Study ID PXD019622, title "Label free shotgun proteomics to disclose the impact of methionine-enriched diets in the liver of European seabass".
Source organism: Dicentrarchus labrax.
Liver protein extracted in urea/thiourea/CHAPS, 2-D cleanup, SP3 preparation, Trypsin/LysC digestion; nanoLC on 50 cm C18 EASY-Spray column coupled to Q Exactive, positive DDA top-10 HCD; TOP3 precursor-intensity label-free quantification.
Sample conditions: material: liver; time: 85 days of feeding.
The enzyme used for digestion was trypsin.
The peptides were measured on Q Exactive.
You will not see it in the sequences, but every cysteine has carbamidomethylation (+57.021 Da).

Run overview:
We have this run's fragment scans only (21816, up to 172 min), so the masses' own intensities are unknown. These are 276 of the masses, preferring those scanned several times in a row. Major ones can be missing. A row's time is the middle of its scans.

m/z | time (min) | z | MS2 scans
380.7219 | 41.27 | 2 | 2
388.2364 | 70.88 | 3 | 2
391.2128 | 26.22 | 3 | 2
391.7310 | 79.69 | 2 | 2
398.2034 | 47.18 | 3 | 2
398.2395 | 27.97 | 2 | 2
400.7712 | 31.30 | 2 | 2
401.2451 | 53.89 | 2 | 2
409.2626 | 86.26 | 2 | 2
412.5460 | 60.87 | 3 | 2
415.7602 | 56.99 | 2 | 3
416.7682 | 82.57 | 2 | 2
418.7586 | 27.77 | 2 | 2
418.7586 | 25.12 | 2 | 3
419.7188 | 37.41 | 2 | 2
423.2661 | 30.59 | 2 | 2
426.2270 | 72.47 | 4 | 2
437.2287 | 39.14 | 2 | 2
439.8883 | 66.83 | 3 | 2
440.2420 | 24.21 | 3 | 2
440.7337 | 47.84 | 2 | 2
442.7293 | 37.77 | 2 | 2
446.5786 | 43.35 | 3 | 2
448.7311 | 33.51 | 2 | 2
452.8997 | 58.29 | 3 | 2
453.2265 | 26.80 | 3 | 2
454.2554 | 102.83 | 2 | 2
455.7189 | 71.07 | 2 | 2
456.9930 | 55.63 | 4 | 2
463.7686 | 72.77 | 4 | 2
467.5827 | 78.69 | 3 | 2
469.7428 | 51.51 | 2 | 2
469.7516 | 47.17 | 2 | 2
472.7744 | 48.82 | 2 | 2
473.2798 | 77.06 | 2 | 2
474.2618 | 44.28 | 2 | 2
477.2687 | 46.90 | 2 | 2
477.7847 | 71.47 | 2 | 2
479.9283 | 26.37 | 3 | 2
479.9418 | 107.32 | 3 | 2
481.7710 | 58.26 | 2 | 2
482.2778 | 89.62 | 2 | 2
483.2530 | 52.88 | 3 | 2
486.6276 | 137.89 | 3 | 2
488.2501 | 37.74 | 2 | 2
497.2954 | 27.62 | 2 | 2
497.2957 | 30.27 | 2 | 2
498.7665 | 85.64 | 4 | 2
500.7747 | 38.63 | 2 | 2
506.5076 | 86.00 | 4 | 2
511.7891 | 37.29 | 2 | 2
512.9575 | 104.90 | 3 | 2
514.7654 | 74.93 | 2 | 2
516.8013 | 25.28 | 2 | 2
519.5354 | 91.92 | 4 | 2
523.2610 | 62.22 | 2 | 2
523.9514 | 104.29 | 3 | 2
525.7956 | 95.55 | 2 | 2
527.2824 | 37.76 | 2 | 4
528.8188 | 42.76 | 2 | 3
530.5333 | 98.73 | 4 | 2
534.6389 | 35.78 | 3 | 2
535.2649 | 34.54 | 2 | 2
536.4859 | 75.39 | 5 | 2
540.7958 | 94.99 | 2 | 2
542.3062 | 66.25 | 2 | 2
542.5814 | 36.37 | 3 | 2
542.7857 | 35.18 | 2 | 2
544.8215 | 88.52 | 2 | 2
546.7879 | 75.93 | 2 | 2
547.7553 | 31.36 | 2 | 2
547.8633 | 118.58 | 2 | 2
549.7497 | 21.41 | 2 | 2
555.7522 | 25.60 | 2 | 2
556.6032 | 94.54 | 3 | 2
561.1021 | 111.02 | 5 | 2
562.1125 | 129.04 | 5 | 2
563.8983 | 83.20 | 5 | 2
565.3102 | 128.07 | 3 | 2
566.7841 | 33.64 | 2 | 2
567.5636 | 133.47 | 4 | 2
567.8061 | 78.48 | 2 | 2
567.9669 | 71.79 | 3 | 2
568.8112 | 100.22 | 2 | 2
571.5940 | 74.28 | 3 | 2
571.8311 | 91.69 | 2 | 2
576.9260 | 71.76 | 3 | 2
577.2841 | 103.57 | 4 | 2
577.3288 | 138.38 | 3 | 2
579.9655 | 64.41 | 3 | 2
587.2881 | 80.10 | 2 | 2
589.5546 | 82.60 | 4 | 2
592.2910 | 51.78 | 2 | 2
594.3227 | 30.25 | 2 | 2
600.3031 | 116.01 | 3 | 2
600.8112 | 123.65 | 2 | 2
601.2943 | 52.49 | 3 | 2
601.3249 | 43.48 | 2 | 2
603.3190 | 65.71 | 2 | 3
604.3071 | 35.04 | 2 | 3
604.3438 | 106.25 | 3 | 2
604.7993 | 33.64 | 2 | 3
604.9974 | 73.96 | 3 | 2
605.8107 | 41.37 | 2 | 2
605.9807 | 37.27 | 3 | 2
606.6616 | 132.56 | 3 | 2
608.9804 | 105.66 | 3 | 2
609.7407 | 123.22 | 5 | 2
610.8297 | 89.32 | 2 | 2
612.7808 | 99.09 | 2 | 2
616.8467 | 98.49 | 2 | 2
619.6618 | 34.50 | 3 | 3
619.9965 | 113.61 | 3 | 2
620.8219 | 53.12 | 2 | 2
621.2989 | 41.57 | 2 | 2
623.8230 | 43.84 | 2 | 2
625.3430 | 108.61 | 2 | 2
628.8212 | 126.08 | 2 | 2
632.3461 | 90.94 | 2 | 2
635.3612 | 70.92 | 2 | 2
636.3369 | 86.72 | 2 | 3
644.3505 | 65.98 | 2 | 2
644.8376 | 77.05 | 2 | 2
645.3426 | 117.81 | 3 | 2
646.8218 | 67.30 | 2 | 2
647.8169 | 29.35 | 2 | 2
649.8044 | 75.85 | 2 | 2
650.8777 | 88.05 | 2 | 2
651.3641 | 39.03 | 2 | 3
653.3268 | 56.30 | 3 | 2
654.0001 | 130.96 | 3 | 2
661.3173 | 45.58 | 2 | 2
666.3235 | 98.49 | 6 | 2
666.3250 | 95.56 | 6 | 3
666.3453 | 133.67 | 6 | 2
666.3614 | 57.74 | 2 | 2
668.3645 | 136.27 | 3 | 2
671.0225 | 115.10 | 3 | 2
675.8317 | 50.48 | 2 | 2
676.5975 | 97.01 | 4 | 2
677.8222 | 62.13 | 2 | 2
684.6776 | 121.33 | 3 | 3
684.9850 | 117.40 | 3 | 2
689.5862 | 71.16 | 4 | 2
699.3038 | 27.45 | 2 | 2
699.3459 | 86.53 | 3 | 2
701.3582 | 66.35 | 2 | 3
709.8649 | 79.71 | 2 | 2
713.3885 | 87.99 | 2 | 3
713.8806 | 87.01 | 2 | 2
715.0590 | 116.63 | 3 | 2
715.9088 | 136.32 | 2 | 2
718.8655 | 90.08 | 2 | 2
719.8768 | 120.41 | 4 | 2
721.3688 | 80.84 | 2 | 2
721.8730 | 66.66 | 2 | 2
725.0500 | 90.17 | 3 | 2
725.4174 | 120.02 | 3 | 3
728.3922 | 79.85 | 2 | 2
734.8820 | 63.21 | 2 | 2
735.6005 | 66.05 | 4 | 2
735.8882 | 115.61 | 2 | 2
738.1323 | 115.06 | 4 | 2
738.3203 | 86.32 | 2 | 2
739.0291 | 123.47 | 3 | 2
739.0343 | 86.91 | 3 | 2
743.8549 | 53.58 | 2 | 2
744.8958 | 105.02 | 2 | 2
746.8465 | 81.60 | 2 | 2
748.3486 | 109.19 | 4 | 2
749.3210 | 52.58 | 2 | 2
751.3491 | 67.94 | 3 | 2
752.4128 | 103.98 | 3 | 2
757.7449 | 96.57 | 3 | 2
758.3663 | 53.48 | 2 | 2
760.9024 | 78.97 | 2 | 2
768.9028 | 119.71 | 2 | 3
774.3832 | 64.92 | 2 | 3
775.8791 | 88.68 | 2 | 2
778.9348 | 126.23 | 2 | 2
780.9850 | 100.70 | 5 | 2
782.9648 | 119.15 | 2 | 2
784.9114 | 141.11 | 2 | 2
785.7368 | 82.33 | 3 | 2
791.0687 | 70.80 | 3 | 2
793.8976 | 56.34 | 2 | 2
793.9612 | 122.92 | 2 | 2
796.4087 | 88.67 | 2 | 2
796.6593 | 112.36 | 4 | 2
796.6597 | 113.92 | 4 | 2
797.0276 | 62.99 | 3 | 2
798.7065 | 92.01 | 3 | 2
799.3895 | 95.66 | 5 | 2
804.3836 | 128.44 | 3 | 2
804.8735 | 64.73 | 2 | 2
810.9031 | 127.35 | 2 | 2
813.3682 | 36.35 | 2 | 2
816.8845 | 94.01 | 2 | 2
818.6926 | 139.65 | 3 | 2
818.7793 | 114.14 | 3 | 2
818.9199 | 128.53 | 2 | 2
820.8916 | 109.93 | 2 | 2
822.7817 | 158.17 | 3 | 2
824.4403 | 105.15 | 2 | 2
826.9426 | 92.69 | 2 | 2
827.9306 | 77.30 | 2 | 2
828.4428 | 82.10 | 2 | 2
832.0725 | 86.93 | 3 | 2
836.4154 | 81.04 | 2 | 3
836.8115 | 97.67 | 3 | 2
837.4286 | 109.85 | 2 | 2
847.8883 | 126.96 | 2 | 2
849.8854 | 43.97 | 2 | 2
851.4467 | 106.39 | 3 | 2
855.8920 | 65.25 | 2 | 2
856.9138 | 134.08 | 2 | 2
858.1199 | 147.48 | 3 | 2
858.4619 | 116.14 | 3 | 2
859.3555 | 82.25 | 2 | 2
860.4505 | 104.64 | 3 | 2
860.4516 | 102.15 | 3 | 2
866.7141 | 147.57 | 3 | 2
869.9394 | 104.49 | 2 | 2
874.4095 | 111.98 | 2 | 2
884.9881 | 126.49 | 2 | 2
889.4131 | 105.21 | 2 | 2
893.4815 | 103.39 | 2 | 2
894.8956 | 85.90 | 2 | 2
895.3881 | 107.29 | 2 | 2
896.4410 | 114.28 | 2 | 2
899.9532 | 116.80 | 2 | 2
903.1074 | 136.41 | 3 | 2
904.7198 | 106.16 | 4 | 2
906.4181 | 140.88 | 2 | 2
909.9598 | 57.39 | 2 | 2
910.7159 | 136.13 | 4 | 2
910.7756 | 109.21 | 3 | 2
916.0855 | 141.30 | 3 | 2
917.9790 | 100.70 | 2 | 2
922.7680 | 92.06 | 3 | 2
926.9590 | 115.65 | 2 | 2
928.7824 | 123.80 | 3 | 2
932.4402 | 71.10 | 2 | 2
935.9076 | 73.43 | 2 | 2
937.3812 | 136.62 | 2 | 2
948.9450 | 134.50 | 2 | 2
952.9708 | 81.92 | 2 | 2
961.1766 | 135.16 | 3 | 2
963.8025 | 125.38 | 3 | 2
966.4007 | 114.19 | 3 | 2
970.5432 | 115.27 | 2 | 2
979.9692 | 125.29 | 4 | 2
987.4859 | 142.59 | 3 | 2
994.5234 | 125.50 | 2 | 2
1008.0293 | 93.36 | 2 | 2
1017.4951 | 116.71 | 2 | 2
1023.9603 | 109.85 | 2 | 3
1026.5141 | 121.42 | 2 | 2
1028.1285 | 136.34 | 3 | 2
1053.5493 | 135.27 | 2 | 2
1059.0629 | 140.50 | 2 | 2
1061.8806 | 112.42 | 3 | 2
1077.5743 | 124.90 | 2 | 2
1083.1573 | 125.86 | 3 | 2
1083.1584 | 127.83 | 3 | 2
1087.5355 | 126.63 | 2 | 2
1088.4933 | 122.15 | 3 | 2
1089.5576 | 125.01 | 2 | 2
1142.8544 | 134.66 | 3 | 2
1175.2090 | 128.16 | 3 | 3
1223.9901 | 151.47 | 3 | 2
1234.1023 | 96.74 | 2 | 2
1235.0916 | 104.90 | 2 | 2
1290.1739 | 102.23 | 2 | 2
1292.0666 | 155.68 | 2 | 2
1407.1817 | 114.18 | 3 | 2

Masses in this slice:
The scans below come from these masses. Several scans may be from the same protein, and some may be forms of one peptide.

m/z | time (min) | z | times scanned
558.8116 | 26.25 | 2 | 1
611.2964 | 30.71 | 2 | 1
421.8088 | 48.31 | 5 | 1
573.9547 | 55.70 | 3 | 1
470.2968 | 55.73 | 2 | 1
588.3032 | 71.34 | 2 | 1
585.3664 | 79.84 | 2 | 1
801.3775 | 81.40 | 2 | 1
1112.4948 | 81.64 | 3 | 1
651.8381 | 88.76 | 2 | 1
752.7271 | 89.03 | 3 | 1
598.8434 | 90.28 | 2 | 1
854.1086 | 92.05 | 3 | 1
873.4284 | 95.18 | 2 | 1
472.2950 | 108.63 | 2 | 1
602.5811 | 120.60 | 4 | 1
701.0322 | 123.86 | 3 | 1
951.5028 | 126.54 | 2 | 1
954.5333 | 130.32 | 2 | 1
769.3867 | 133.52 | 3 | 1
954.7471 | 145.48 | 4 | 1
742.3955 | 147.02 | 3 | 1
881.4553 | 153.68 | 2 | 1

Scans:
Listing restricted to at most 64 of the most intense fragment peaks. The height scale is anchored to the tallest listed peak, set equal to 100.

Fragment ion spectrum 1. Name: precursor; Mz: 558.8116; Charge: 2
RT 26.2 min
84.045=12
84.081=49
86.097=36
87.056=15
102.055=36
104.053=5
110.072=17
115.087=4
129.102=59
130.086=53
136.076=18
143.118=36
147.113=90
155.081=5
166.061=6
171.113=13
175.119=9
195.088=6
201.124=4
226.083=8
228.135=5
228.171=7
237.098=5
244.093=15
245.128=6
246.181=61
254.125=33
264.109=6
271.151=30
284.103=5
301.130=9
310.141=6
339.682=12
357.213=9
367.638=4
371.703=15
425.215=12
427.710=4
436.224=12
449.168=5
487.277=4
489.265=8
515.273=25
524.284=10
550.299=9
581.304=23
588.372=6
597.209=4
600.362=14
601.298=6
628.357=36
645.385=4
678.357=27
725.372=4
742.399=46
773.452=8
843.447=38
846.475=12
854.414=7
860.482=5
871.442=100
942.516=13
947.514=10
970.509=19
Ranked matches: {"NRPFINEVK": "99%"}
Marked peaks: 871.44: b7, 147.11: y1, 246.18: y2, 129.10: y1-H2O, 130.09: y1-NH3, 84.08: imm(K-NH3), 742.40: b6, 843.45: a7, 628.36: b5, 102.06: imm(E), 86.10: imm(L/I), 254.13: b2-NH3, 271.15: b2, 515.27: b4, 970.51: b8, 244.09: internal-NE, 87.06: a1, 371.70: b6²⁺, 600.36: a5, 942.52: a8, 436.22: b7²⁺, 846.48: y7, 84.05: imm(E-H2O), 357.21: y3-H2O, 550.30: p-NH3²⁺, 226.08: internal-NE-H2O, 489.27: y4, 228.17: y2-H2O, 854.41: b7-NH3, 601.30: internal-PFINE, 245.13: internal-PF, 228.14: internal-IN, 427.71: b7-NH3²⁺, 725.37: b6-NH3, 487.28: a4

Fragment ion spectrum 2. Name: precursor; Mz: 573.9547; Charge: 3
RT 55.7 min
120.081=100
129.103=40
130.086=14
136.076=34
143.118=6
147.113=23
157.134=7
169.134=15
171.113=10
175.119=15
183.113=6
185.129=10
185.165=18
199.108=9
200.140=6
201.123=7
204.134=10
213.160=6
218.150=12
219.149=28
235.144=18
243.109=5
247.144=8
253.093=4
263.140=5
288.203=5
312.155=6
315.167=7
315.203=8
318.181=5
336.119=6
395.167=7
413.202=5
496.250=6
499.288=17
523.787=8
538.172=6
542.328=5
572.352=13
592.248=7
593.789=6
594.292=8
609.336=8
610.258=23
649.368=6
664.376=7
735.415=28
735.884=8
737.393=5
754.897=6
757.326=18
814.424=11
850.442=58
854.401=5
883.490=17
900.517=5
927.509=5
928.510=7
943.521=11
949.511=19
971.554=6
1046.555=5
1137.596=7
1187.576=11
Ranked matches: {"HDAATNFIDAGNAFKK": "99%"}
Marked peaks: 120.08: imm(F), 850.44: y8, 129.10: y1-H2O, 735.42: y7, 147.11: y1, 610.26: b6, 757.33: b7, 130.09: y1-NH3, 664.38: y6, 592.25: b6-H2O, 395.17: b4, 243.11: internal-AGN, 253.09: b2
Probable second peptide in the scan: VYGDIVPSPAK [z=2] - 218.15: y2, 263.14: b2, 315.20: y3, 499.29: y5, 883.49: y9, 1046.56: y10

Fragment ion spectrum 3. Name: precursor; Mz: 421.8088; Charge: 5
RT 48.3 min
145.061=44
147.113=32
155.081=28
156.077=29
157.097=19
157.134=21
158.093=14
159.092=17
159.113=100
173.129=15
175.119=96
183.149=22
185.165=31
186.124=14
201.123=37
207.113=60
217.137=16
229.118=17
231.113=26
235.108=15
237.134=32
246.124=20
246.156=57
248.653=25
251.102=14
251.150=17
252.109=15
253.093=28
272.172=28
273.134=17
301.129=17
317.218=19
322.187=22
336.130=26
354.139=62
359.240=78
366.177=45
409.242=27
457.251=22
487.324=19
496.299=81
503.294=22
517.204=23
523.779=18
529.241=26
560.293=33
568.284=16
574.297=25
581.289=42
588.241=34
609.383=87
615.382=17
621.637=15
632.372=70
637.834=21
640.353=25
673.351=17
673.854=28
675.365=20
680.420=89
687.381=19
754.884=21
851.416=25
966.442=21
Ranked matches: {"SGVTDHYALDDNHALHLAR": "99%"}
Marked peaks: 175.12: y1, 680.42: y6, 609.38: y5, 496.30: y4, 359.24: y3, 354.14: internal-TDH, 246.16: y2, 145.06: b2, 581.29: y10²⁺, 409.24: y7²⁺, 336.13: internal-TDH-H2O, 248.65: y4²⁺, 517.20: internal-TDHY, 322.19: internal-HAL, 637.83: y11²⁺, 754.88: y13²⁺, 523.78: y9²⁺, 673.35: y12²⁺, 158.09: y1-NH3

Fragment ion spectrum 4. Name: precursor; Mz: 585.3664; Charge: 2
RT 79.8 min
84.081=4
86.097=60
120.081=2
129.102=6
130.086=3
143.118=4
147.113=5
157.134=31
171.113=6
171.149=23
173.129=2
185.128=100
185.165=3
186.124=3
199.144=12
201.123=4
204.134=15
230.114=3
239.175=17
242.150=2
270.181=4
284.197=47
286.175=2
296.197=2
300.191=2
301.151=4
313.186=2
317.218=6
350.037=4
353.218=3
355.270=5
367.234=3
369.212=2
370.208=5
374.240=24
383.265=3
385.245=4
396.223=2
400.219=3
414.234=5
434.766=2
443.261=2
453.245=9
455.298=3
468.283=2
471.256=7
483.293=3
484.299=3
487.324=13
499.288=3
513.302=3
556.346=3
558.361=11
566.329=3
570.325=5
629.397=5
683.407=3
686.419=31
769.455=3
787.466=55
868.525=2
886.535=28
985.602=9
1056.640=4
Ranked matches: {"IAVVTGAALGIGK": "99%"}
Marked peaks: 185.13: b2, 86.10: imm(L/I), 787.47: y9, 284.20: b3, 157.13: a2, 686.42: y8, 886.54: y10, 374.24: y4, 171.15: internal-VV-CO, 204.13: y2, 487.32: y5, 199.14: internal-VV, 558.36: y6, 985.60: y11, 171.11: internal-AV, 317.22: y3, 129.10: y1-H2O, 147.11: y1, 629.40: y7, 355.27: a4, 201.12: internal-VT, 1056.64: y12, 270.18: internal-AVV, 143.12: internal-AV-CO, 301.15: internal-TGAA, 84.08: imm(K-NH3), 186.12: y2-H2O, 230.11: internal-TGA, 383.27: b4, 484.30: y11-H2O²⁺, 769.46: y9-H2O, 130.09: y1-NH3, 683.41: b8, 868.53: y10-H2O, 313.19: internal-GAAL, 434.77: y10-H2O²⁺, 242.15: internal-ALG, 173.13: internal-VT-CO, 300.19: y3-NH3

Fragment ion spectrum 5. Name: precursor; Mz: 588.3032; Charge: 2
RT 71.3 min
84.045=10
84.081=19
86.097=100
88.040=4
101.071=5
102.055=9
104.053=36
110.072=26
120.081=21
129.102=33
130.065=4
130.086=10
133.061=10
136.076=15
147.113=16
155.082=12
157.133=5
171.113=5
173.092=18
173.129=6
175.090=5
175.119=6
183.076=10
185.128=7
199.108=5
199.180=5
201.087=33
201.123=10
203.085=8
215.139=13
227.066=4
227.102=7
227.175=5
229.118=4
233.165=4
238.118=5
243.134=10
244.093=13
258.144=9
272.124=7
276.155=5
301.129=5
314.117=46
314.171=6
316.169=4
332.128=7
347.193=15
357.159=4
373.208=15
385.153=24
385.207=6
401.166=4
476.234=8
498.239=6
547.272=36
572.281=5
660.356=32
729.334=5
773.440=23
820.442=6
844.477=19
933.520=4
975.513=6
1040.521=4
Ranked matches: {"EAMALIAEAEK": "99%"}
Marked peaks: 86.10: imm(L/I), 314.12: b3-H2O, 547.27: y5, 104.05: imm(M), 129.10: y1-H2O, 201.09: b2, 660.36: y6, 385.15: b4-H2O, 773.44: y7, 844.48: y8, 84.08: imm(K-NH3), 173.09: a2, 147.11: y1, 347.19: y3, 183.08: b2-H2O, 84.05: imm(E-H2O), 130.09: y1-NH3, 102.06: a1, 258.14: y2-H2O, 203.09: internal-AM, 476.23: y4, 185.13: internal-AL, 332.13: b3, 272.12: internal-AEA, 385.21: internal-IAEA, 314.17: internal-IAE, 498.24: b5-H2O, 975.51: y9, 199.18: internal-LI-CO, 175.09: internal-AM-CO, 227.18: internal-LI, 276.16: y2, 157.13: internal-AL-CO, 401.17: internal-AEAE, 316.17: internal-MAL

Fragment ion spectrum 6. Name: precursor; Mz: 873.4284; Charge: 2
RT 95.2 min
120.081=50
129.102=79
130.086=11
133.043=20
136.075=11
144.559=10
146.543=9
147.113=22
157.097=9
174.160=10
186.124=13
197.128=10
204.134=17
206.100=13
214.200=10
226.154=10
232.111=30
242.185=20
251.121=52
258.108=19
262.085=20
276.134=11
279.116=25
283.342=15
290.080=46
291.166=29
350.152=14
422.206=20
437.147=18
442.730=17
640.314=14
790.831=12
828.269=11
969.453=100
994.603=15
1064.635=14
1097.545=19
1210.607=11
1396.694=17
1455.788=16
Ranked matches: {"MFAGELKPTMAFMSGK": "99%"}
Marked peaks: 969.45: y9, 129.10: y1-H2O, 251.12: a2, 120.08: imm(F), 291.17: y3, 279.12: b2, 147.11: y1, 422.21: y4, 242.19: internal-LK, 1097.55: y10, 258.11: internal-AGE, 204.13: y2, 1396.69: y13, 350.15: b3, 640.31: y6, 186.12: y2-H2O, 130.09: y1-NH3, 276.13: internal-FAG, 226.15: internal-KP

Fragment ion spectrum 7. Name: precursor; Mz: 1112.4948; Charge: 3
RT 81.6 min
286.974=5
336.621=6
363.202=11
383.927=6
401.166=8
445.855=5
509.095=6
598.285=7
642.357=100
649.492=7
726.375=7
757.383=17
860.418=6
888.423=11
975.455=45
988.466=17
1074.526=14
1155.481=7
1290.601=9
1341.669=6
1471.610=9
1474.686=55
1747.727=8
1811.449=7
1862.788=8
Ranked matches: {"AGVYPEKDQPESEDAMNPSDTVSMDPQLER": "90%"}
Marked peaks: 642.36: y5, 1474.69: y13, 975.46: y8, 757.38: y6, 988.47: b9, 1074.53: y9, 888.42: y7, 1290.60: y11, 401.17: internal-PSDT, 598.29: internal-PEKDQ, 860.42: b8

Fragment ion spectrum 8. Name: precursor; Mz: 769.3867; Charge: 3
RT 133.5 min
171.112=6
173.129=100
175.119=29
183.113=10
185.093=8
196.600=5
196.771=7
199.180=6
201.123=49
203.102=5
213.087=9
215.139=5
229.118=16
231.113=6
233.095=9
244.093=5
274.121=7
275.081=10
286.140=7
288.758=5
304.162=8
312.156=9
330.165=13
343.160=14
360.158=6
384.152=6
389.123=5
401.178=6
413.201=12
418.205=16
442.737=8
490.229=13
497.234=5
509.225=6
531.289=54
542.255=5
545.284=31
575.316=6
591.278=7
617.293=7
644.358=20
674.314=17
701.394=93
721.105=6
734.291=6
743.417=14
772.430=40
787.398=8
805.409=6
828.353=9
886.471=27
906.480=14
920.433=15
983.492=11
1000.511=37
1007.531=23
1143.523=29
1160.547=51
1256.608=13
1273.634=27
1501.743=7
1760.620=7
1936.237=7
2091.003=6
Ranked matches: {"TVETFGGIDILCNNAGILNER": "99%"}
Marked peaks: 173.13: a2, 701.39: y6, 531.29: y4, 1160.55: y10, 201.12: b2, 772.43: y7, 1000.51: y9, 175.12: y1, 1143.52: y10-NH3, 1273.63: y11, 886.47: y8, 674.31: b7-H2O, 418.21: y3, 229.12: internal-VE, 920.43: b9, 343.16: internal-GGID, 330.17: b3, 1256.61: y11-NH3, 413.20: b4-H2O, 983.49: y9-NH3, 183.11: b2-H2O, 275.08: internal-CN, 312.16: b3-H2O, 787.40: b8-H2O, 304.16: y2, 274.12: internal-LC, 617.29: b6-H2O, 1501.74: y13, 286.14: internal-GID, 401.18: y3-NH3, 171.11: internal-GI, 805.41: b8, 389.12: internal-CNN, 244.09: internal-NE

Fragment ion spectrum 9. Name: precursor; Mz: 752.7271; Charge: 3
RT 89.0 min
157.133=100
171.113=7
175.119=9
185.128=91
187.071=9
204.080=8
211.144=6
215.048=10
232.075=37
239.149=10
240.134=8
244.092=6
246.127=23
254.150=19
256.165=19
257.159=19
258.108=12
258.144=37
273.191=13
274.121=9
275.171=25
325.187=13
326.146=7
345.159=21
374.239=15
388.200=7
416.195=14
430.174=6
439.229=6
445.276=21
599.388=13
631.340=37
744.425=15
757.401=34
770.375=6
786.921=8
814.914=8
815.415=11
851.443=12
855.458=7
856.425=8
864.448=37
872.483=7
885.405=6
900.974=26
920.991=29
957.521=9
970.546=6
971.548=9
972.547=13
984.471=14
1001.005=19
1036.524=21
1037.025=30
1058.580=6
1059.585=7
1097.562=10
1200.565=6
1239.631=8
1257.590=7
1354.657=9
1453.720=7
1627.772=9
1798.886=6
Ranked matches: {"ALACIVDIRDEQQIGEAVQK": "99%"}
Marked peaks: 157.13: a2, 185.13: b2, 258.14: y2-NH3, 631.34: y6, 232.08: internal-AC, 864.45: y15²⁺, 757.40: y13²⁺, 1037.03: y18²⁺ M+1, 920.99: y16²⁺, 275.17: y2, 246.13: internal-CI-CO, 1036.52: y18²⁺, 445.28: y4, 345.16: internal-LAC, 1001.01: y17²⁺, 257.16: y2-H2O, 256.17: b3, 374.24: y3, 744.43: y7, 416.20: b4, 258.11: internal-EQ, 815.42: y14²⁺ M+1, 274.12: internal-CI, 187.07: internal-GE, 814.91: y14²⁺, 204.08: internal-AC-CO, 872.48: y8, 171.11: internal-IG, 855.46: y8-NH3, 388.20: a4

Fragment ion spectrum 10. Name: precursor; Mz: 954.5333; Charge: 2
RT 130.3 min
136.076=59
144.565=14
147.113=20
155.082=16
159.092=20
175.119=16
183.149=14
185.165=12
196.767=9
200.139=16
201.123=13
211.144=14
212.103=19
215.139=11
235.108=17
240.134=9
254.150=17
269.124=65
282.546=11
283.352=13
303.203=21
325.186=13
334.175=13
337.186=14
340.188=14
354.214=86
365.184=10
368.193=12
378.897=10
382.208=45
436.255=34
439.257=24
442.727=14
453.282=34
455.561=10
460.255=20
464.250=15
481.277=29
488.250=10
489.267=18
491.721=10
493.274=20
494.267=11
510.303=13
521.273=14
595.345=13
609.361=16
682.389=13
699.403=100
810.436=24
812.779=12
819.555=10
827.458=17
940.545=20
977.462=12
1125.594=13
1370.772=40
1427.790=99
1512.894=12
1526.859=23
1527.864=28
Ranked matches: {"GPNIVGPYGLLQPIADGVK": "99%"}
Marked peaks: 699.40: y7, 1427.79: y14, 354.21: a4, 269.12: b3, 136.08: imm(Y), 382.21: b4, 1370.77: y13, 453.28: a5, 481.28: b5, 1527.86: y15 M+1, 810.44: y8-NH3, 1526.86: y15, 303.20: y3, 147.11: y1, 940.55: y9, 212.10: internal-PN, 489.27: y5, 254.15: internal-VGP, 827.46: y8, 155.08: b2, 464.25: b5-NH3, 521.27: b6-NH3, 183.15: internal-PI-CO, 211.14: internal-PI, 325.19: internal-PNI, 334.18: internal-YGL, 365.18: b4-NH3

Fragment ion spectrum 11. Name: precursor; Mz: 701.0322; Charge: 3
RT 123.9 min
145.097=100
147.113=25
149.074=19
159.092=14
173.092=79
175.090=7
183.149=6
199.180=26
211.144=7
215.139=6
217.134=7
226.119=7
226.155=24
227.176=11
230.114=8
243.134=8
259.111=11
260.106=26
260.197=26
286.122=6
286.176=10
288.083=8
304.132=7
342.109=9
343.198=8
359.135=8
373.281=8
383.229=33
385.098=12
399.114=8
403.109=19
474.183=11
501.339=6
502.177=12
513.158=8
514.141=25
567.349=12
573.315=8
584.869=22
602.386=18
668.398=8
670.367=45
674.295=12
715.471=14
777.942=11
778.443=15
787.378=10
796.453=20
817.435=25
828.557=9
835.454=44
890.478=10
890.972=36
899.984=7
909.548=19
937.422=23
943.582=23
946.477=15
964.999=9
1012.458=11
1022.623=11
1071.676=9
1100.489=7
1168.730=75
Ranked matches: {"TAMQN[+0.9840]GDDVPKDILTQIIK": "95%"}
Marked peaks: 145.10: a2, 173.09: b2, 1168.73: y10, 835.45: y15²⁺, 890.97: y16-NH3²⁺, 199.18: internal-IL-CO, 260.11: internal-MQ, 260.20: y2, 147.11: y1, 226.16: internal-PK, 943.58: y8, 584.87: y10²⁺, 403.11: internal-N[+0.9840]GDD, 602.39: y5, 778.44: y14²⁺ M+1, 715.47: y6, 567.35: internal-PKDIL, 227.18: internal-IL, 777.94: y14²⁺, 890.48: y16-H2O²⁺, 965.00: y17²⁺, 1071.68: y9, 828.56: y7, 343.20: internal-LTQ, 230.11: internal-TQ, 373.28: y3, 288.08: internal-N[+0.9840]GD, 668.40: internal-PKDILT, 304.13: b3, 215.14: internal-LT, 286.12: b3-H2O, 501.34: y4

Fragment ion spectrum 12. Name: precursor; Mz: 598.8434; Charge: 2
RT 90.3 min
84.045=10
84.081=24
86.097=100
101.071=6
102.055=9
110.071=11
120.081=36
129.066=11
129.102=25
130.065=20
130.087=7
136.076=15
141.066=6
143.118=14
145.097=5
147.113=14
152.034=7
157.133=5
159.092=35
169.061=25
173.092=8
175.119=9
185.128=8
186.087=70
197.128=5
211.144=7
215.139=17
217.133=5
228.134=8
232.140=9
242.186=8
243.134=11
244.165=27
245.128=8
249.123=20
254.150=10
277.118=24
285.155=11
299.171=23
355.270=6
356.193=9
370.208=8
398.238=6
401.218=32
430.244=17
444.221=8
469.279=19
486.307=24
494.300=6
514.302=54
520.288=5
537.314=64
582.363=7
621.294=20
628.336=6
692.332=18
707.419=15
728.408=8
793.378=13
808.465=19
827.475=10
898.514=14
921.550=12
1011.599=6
Ranked matches: {"GQIAVNALWPK": "99%"}
Marked peaks: 86.10: imm(L/I), 186.09: b2, 159.09: imm(W), 244.17: y2, 169.06: b2-NH3, 129.10: y1-H2O, 84.08: imm(K-NH3), 299.17: b3, 469.28: b5, 430.24: y3, 898.51: y8, 147.11: y1, 285.16: internal-AVN, 84.05: imm(Q-NH3), 827.48: y7, 356.19: y6-NH3²⁺, 728.41: y6, 370.21: b4, 130.09: y1-NH3, 1011.60: y9, 101.07: imm(Q), 398.24: internal-IAVN

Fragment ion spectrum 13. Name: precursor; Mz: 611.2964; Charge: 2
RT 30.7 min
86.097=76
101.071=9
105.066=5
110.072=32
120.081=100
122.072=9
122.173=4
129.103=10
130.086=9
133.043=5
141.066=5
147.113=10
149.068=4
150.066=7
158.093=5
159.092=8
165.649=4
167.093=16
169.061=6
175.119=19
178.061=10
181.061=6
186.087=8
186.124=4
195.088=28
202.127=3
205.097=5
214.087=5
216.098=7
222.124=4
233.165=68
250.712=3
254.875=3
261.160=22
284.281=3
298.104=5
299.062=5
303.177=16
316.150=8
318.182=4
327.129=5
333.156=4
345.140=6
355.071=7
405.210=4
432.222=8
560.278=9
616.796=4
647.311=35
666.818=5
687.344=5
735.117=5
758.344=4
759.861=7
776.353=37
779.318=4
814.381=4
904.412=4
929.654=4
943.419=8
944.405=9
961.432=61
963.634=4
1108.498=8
Ranked matches: {"LFGQESQEQR": "99%"}
Marked peaks: 120.08: imm(F), 86.10: imm(L/I), 233.17: a2, 961.43: y8, 776.35: y6, 647.31: y5, 261.16: b2, 175.12: y1, 303.18: y2, 944.41: y8-NH3, 560.28: y4, 101.07: imm(Q), 186.09: internal-GQ, 1108.50: y9, 943.42: y8-H2O, 432.22: y3, 216.10: internal-SQ, 345.14: internal-QES, 158.09: y1-NH3, 205.10: internal-FG, 327.13: internal-QES-H2O, 318.18: b3, 904.41: y7, 758.34: y6-H2O, 333.16: internal-FGQ

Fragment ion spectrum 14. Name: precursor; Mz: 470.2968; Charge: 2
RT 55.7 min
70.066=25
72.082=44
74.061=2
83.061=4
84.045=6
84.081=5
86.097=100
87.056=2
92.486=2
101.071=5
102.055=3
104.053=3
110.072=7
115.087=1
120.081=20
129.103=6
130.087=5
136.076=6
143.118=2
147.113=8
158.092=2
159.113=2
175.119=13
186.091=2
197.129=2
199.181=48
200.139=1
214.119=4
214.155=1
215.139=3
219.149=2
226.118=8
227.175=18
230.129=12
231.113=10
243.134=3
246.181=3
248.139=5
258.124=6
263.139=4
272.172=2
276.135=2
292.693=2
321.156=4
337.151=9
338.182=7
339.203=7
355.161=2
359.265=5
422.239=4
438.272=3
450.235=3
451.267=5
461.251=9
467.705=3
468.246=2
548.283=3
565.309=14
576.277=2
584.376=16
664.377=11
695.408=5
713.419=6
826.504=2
Ranked matches: {"LLEPQIVK": "99%"}
Marked peaks: 86.10: imm(L/I), 199.18: a2, 72.08: imm(V), 70.07: imm(P), 227.18: b2, 584.38: y5, 337.15: internal-EPQ-H2O, 147.11: y1, 226.12: internal-PQ, 339.20: internal-PQI, 84.05: imm(E-H2O), 713.42: y6, 129.10: y1-H2O, 695.41: y6-H2O, 359.27: y3, 101.07: imm(Q), 130.09: y1-NH3, 84.08: imm(K-NH3), 246.18: y2, 102.06: imm(E), 215.14: internal-LE-CO, 438.27: internal-PQIV, 243.13: internal-LE, 826.50: y7, 355.16: internal-EPQ, 468.25: internal-LEPQ, 292.69: y5²⁺

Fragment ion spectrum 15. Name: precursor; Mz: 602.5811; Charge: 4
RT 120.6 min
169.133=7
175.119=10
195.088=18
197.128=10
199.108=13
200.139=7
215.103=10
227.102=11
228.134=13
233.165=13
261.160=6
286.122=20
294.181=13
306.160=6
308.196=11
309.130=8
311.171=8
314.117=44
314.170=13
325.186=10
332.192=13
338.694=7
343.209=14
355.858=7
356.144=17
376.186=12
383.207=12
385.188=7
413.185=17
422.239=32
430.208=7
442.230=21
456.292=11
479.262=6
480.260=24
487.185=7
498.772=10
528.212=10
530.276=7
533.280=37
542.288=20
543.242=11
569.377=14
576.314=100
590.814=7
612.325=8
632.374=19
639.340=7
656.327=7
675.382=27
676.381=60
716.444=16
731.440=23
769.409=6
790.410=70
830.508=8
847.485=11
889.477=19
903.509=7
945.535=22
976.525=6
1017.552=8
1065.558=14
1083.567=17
Ranked matches: {"GHNPHILNLSPPLNLNPVWFK": "99%"}
Marked peaks: 676.38: y5, 533.28: b10-H2O²⁺, 422.24: internal-PPLN, 480.26: y3, 442.23: b8²⁺, 542.29: b10²⁺, 195.09: b2, 1083.57: b10, 1065.56: b10-H2O, 294.18: y2, 383.21: internal-PVW, 308.20: internal-PPL, 543.24: b5, 498.77: b9²⁺, 325.19: internal-PLN, 1017.55: y8, 311.17: internal-NPV, 309.13: b3, 590.81: b11²⁺, 903.51: y7, 338.69: y5²⁺, 530.28: internal-PVWF, 639.34: b12²⁺, 656.33: b6, 769.41: b7
Probable second peptide in the scan: FLDVVVSALSR [z=2] - 175.12: y1, 261.16: b2, 376.19: b3, 632.37: y6, 731.44: y7, 830.51: y8, 945.54: y9

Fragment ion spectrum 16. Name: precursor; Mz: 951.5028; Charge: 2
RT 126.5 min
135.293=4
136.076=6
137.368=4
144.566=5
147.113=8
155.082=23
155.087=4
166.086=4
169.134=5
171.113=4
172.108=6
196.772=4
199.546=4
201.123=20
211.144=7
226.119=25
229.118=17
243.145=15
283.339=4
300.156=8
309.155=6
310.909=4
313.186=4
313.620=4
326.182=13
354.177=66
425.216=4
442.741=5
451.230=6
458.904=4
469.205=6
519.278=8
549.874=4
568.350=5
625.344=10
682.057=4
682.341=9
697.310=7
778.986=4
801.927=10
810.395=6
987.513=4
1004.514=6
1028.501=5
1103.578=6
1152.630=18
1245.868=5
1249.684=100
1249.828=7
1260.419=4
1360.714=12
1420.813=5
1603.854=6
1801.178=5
Ranked matches: {"DLAPGAQPPFLLYGSEVK": "90%"}
Marked peaks: 1249.68: y11, 354.18: internal-PGAQ, 226.12: internal-QP, 155.08: internal-PG, 201.12: a2, 1152.63: y10, 229.12: b2, 1360.71: y12-NH3, 625.34: y11²⁺, 801.93: y15²⁺, 682.34: y6, 300.16: b3, 147.11: y1, 519.28: y5, 451.23: internal-PGAQP, 136.08: imm(Y), 568.35: internal-PPFLL

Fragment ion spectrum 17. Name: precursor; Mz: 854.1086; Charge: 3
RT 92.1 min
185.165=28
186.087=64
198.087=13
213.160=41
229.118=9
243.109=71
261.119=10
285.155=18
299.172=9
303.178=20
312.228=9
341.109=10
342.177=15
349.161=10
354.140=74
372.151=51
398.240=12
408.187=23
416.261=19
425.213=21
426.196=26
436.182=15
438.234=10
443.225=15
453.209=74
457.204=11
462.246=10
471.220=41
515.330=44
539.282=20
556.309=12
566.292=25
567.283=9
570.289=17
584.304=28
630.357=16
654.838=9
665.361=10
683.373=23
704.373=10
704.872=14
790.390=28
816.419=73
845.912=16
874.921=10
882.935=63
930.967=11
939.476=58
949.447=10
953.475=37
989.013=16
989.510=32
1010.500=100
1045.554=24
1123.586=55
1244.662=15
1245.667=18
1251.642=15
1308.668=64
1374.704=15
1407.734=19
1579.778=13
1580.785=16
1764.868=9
Ranked matches: {"EGGQVLVLGQGDVGQLGHGEDVIQR": "99%"}
Marked peaks: 1010.50: y9, 453.21: b5-H2O, 354.14: b4-H2O, 816.42: y7, 243.11: internal-GGQ, 186.09: internal-GQ, 1308.67: y12, 882.94: y17²⁺, 939.48: y18²⁺, 1123.59: y10, 372.15: b4, 515.33: y4, 213.16: internal-VL, 471.22: b5, 953.48: y8, 989.51: y19²⁺ M+1, 185.17: internal-VL-CO, 584.30: b6, 790.39: y15²⁺, 566.29: b6-H2O, 1045.55: y20²⁺, 683.37: b7, 303.18: y2, 416.26: y3, 1407.73: y13, 285.16: internal-GQV, 845.91: y16-NH3²⁺, 1580.79: y15 M+1, 989.01: y19²⁺, 630.36: y5, 443.23: a5, 342.18: internal-GGQV, 1251.64: y11, 704.87: y13²⁺ M+1, 1579.78: y15, 398.24: internal-GQVL, 556.31: a6, 930.97: y18-NH3²⁺, 704.37: y13²⁺, 665.36: b7-H2O, 1764.87: y17, 567.28: b6-NH3, 654.84: y12²⁺, 299.17: internal-LGQ, 312.23: internal-VLV

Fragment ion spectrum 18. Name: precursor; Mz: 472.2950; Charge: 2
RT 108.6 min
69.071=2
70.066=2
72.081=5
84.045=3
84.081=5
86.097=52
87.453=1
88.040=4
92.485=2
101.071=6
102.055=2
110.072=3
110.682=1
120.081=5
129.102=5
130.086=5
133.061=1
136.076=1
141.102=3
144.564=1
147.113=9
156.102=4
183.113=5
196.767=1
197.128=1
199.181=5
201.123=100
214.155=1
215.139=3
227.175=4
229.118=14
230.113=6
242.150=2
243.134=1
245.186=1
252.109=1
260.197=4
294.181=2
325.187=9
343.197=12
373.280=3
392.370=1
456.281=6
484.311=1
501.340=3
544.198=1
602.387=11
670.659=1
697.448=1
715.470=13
Compared with scan 11, this peptide measures about 1157.50 Da lighter. Shared peaks include that scan's y1, y2, y3, y4, y5 and y6.
Ranked matches: {"DILTQIIK": "99%"}
Marked peaks: 201.12: a2, 86.10: imm(L/I), 229.12: b2, 715.47: y6, 343.20: internal-LTQ, 602.39: y5, 325.19: internal-LTQ-H2O, 147.11: y1, 456.28: internal-ILTQ, 230.11: internal-TQ, 101.07: imm(Q), 84.08: imm(K-NH3), 129.10: y1-H2O, 130.09: y1-NH3, 199.18: internal-IL-CO, 227.18: internal-IL, 260.20: y2, 88.04: a1, 84.05: imm(Q-NH3), 373.28: y3, 215.14: internal-LT, 501.34: y4, 242.15: internal-QI, 484.31: y4-NH3, 197.13: internal-LT-H2O, 214.16: internal-QI-CO

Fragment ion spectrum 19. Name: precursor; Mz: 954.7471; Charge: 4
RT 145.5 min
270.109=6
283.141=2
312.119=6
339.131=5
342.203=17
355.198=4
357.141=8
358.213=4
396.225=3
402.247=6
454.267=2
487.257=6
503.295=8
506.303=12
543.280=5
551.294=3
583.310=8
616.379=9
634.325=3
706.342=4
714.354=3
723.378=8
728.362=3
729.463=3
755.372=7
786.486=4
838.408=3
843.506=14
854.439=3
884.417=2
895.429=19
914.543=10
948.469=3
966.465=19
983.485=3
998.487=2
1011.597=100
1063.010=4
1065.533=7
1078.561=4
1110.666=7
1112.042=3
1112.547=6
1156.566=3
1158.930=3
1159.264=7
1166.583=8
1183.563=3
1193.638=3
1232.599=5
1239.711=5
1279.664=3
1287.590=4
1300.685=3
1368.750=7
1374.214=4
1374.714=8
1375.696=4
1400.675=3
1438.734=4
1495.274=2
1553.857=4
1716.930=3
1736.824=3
Ranked matches: {"LLDPGSPFLEFSQFAAHELYGKEEVPAGGILTGIGR": "99%"}
Marked peaks: 1011.60: y11, 342.20: b3, 843.51: y9, 506.30: y11²⁺, 914.54: y10, 616.38: y6, 357.14: internal-DPGS, 1374.71: y26²⁺ M+1, 503.30: y5, 583.31: b6, 1159.26: y33³⁺ M+1, 1368.75: y14, 1110.67: y12, 487.26: internal-PFLE, 402.25: y4, 270.11: internal-DPG, 1239.71: y13, 1438.73: y27²⁺, 1374.21: y26²⁺, 1553.86: y16, 786.49: y8, 1078.56: y30³⁺, 358.21: internal-PFL, 1158.93: y33³⁺, 634.33: internal-PFLEF, 729.46: y7, 1300.69: y25²⁺, 1716.93: y17, 396.23: internal-PAGGI, 283.14: internal-PAGG, 1495.27: y28²⁺

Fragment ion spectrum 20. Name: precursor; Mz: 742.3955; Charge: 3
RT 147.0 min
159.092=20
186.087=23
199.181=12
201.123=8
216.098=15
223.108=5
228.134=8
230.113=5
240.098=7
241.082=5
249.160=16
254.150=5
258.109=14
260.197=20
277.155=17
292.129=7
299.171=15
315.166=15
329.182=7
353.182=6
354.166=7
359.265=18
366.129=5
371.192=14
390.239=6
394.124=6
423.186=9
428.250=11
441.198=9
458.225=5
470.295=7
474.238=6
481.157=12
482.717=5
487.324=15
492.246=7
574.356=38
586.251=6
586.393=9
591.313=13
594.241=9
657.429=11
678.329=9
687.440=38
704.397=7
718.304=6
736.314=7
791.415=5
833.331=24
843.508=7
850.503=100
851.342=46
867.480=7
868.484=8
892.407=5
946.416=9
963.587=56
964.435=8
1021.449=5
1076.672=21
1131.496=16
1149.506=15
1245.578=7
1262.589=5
Ranked matches: {"QEISYDDLGQLIYLSQVLK": "99%"}
Marked peaks: 850.50: y7, 963.59: y8, 851.34: b7, 687.44: y6, 574.36: y5, 833.33: b7-H2O, 186.09: internal-GQ, 1076.67: y9, 260.20: y2, 359.27: y3, 277.16: internal-IY, 249.16: internal-IY-CO, 1131.50: b10-H2O, 315.17: internal-SQV, 299.17: internal-LGQ, 487.32: y4, 216.10: internal-SQ, 1149.51: b10, 371.19: b3, 258.11: b2, 481.16: internal-SYDD, 428.25: internal-LSQV, 441.20: b4-NH3, 946.42: b8-H2O, 964.44: b8, 228.13: internal-QV, 201.12: internal-IS, 329.18: internal-LSQ, 736.31: b6, 492.25: internal-YLSQ, 470.30: y4-NH3, 240.10: b2-H2O, 354.17: b3-NH3, 390.24: internal-LIY, 394.12: internal-YDD, 353.18: b3-H2O, 718.30: b6-H2O, 366.13: internal-SYD, 1021.45: b9, 458.23: b4, 241.08: b2-NH3, 230.11: a2, 1262.59: b11

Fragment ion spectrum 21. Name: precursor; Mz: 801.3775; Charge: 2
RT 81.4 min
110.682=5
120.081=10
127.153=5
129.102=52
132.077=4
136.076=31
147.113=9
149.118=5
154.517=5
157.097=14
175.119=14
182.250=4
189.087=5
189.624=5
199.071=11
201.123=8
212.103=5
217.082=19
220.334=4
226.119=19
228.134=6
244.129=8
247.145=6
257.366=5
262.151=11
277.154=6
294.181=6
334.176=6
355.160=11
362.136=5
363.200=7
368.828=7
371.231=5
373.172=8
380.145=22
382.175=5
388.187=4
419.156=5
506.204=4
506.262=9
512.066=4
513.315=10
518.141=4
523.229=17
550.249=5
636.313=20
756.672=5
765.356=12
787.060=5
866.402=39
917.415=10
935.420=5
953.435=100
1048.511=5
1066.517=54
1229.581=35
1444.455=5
Ranked matches: {"GVSEYLSTEICTSR": "99%"}
Marked peaks: 953.44: y8, 1066.52: y9, 129.10: a2, 866.40: y7, 1229.58: y10, 136.08: imm(Y), 380.15: internal-SEY, 636.31: y5, 217.08: internal-SE, 226.12: b3-H2O, 523.23: y4, 175.12: y1, 157.10: b2, 765.36: y6, 262.15: y2, 355.16: b4-H2O, 199.07: internal-SE-H2O, 373.17: b4, 201.12: internal-LS, 244.13: b3, 363.20: y3, 277.15: internal-YL, 1048.51: y9-H2O, 935.42: y8-H2O, 189.09: internal-ST, 362.14: internal-SEY-H2O, 506.20: y4-NH3

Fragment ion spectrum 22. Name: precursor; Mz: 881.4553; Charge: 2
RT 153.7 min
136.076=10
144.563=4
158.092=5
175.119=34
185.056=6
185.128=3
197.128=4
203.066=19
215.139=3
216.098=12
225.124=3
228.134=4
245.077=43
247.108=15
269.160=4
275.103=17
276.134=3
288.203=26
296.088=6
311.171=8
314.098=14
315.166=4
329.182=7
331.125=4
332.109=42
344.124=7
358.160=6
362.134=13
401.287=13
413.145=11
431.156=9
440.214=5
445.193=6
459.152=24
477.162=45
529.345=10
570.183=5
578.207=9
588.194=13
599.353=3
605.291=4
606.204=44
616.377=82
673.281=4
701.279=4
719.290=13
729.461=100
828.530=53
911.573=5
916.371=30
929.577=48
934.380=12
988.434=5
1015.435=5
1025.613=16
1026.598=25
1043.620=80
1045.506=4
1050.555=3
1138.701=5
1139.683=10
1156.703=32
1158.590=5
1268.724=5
Ranked matches: {"[-17.0265]-QYSDELNTVISQLLR": "99%"}
Marked peaks: 729.46: y6, 616.38: y5, 1043.62: y9, 828.53: y7, 929.58: y8, 477.16: b4, 606.20: b5, 245.08: internal-DE, 332.11: internal-SDE, 175.12: y1, 1156.70: y10, 916.37: b8-H2O, 288.20: y2, 1026.60: y9-NH3, 459.15: b4-H2O, 203.07: internal-SD, 275.10: b2, 1025.61: y9-H2O, 247.11: a2, 314.10: internal-SDE-H2O, 719.29: b6, 401.29: y3, 362.13: b3, 588.19: b5-H2O, 216.10: internal-NT, 934.38: b8, 1139.68: y10-NH3, 529.35: y4, 136.08: imm(Y), 578.21: a5, 311.17: internal-LNT-H2O, 329.18: internal-LNT, 344.12: b3-H2O, 358.16: internal-DEL, 445.19: internal-SDEL, 185.06: internal-SD-H2O, 1015.44: b9-H2O, 911.57: y8-H2O, 1138.70: y10-H2O, 158.09: y1-NH3, 1268.72: y11-NH3, 701.28: b6-H2O, 315.17: internal-NTV, 228.13: internal-LN, 599.35: y5-NH3

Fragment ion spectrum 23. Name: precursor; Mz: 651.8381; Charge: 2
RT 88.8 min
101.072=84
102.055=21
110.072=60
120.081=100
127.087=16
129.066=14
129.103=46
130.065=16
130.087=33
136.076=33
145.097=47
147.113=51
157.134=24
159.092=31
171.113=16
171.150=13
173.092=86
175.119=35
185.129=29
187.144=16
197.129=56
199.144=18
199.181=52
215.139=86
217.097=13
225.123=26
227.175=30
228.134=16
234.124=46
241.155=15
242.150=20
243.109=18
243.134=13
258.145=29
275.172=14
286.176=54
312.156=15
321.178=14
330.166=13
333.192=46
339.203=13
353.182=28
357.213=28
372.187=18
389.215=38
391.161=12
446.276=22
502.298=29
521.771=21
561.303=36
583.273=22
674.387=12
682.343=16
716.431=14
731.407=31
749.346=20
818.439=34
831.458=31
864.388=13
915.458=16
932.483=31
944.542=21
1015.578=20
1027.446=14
Ranked matches: {"ELQNSGIDLWK": "99%"}
Marked peaks: 215.14: a2, 101.07: imm(Q), 147.11: y1, 129.10: y1-H2O, 333.19: y2, 561.30: y4, 818.44: y7, 130.09: y1-NH3, 731.41: y6, 932.48: y8, 159.09: imm(W), 258.15: internal-SGI, 353.18: b3-H2O, 225.12: b2-H2O, 446.28: y3, 521.77: y9-H2O²⁺, 102.06: a1, 372.19: internal-NSGI, 915.46: y8-NH3, 243.13: b2, 674.39: y5
Probable second peptide in the scan: TAIAIDTIINQK [z=2] - 173.09: b2, 275.17: y2, 286.18: b3, 357.21: b4, 389.22: y3, 502.30: y4, 716.43: y6, 831.46: y7, 944.54: y8, 1015.58: y9

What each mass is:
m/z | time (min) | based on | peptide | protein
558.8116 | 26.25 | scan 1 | NRPFINEVK | Cholesterol 24-hydroxylase (A0A8C4HU88)
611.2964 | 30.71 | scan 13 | LFGQESQEQR | snx4
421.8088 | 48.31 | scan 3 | SGVTDHYALDDNHALHLAR | mccc2
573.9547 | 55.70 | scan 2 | HDAATNFIDAGNAFKK | N-ethylmaleimide-sensitive factor attachment protein, alpha b (A0A8P4KAY0)
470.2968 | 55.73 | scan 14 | LLEPQIVK | Regulator of chromosome condensation 1 (A0A8C4HCI0)
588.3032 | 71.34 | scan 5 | EAMALIAEAEK | N-ethylmaleimide-sensitive factor attachment protein, alpha b (A0A8P4KAY0)
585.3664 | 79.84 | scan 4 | IAVVTGAALGIGK | 15-hydroxyprostaglandin dehydrogenase [NAD(+)] (A0A8C4EY90)
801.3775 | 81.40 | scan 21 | GVSEYLSTEICTSR | Si:ch211-11k18.4 (A0A8C4ILF0)
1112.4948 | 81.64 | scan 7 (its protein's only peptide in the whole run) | AGVYPEKDQPESEDAMNPSDTVSMDPQLER | Dynamin-2 (A0A8C4I7Q2) (rests on one peptide)
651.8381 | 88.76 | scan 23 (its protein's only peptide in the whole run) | ELQNSGIDLWK | Glutathione reductase (A0A8J9WC35) (rests on one peptide)
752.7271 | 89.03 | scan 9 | ALACIVDIRDEQQIGEAVQK | Hydroxysteroid dehydrogenase-like protein 2 (A0A8P4KP60)
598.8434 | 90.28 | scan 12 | GQIAVNALWPK | Hydroxysteroid dehydrogenase-like protein 2 (A0A8P4KP60)
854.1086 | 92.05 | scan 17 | EGGQVLVLGQGDVGQLGHGEDVIQR | Regulator of chromosome condensation 1 (A0A8C4HCI0)
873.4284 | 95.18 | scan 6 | MFAGELKPTMAFMSGK | Hydroxysteroid dehydrogenase-like protein 2 (A0A8P4KP60)
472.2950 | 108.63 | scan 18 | DILTQIIK | Cholesterol 24-hydroxylase (A0A8C4HU88)
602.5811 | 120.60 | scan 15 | GHNPHILNLSPPLNLNPVWFK | Hydroxysteroid dehydrogenase-like protein 2 (A0A8P4KP60)
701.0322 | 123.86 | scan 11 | TAMQN[+0.9840]GDDVPKDILTQIIK | Cholesterol 24-hydroxylase (A0A8C4HU88)
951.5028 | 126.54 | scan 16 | DLAPGAQPPFLLYGSEVK | clic1
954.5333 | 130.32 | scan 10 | GPNIVGPYGLLQPIADGVK | ND1
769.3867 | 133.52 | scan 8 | TVETFGGIDILCNNAGILNER | 15-hydroxyprostaglandin dehydrogenase [NAD(+)] (A0A8C4EY90)
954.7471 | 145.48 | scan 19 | LLDPGSPFLEFSQFAAHELYGKEEVPAGGILTGIGR | mccc2
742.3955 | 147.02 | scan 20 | QEISYDDLGQLIYLSQVLK | Cholesterol 24-hydroxylase (A0A8C4HU88)
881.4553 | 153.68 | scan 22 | [-17.0265]-QYSDELNTVISQLLR | snx4

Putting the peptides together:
- Scans 1, 11, 18 and 20: 4 peptides of Cholesterol 24-hydroxylase (LOC127367917, A0A8C4HU88). These scans cover residues 245-253, 272-290 and 355-373 of its 507 residues.
- Scans 2 and 5: 2 peptides of N-ethylmaleimide-sensitive factor attachment protein, alpha b (A0A8P4KAY0). These scans cover residues 9-19 and 79-94 of its 287 residues.
- Scans 3 and 19: 2 peptides of Methylcrotonoyl-CoA carboxylase beta chain, mitochondrial (mccc2, A0A8C4H512). These scans cover residues 91-126 and 271-289 of its 564 residues.
- Scans 4 and 8: 2 peptides of 15-hydroxyprostaglandin dehydrogenase [NAD(+)] (LOC127363653, A0A8C4EY90). These scans cover residues 7-19 and 78-98 of its 262 residues.
- Scans 6, 9, 12 and 15: 4 peptides of Hydroxysteroid dehydrogenase-like protein 2 (LOC127367653, A0A8P4KP60). These scans cover residues 71-90, 146-166, 191-201 and 375-390 of its 415 residues.
- Scans 13 and 22: 2 peptides of PX domain-containing protein (snx4, A0A8C4EZA6). These scans cover residues 212-226 and 349-358 of its 438 residues.
- Scans 14 and 17: 2 peptides of Regulator of chromosome condensation 1 (A0A8C4HCI0). These scans cover residues 10-34 and 200-207 of its 393 residues.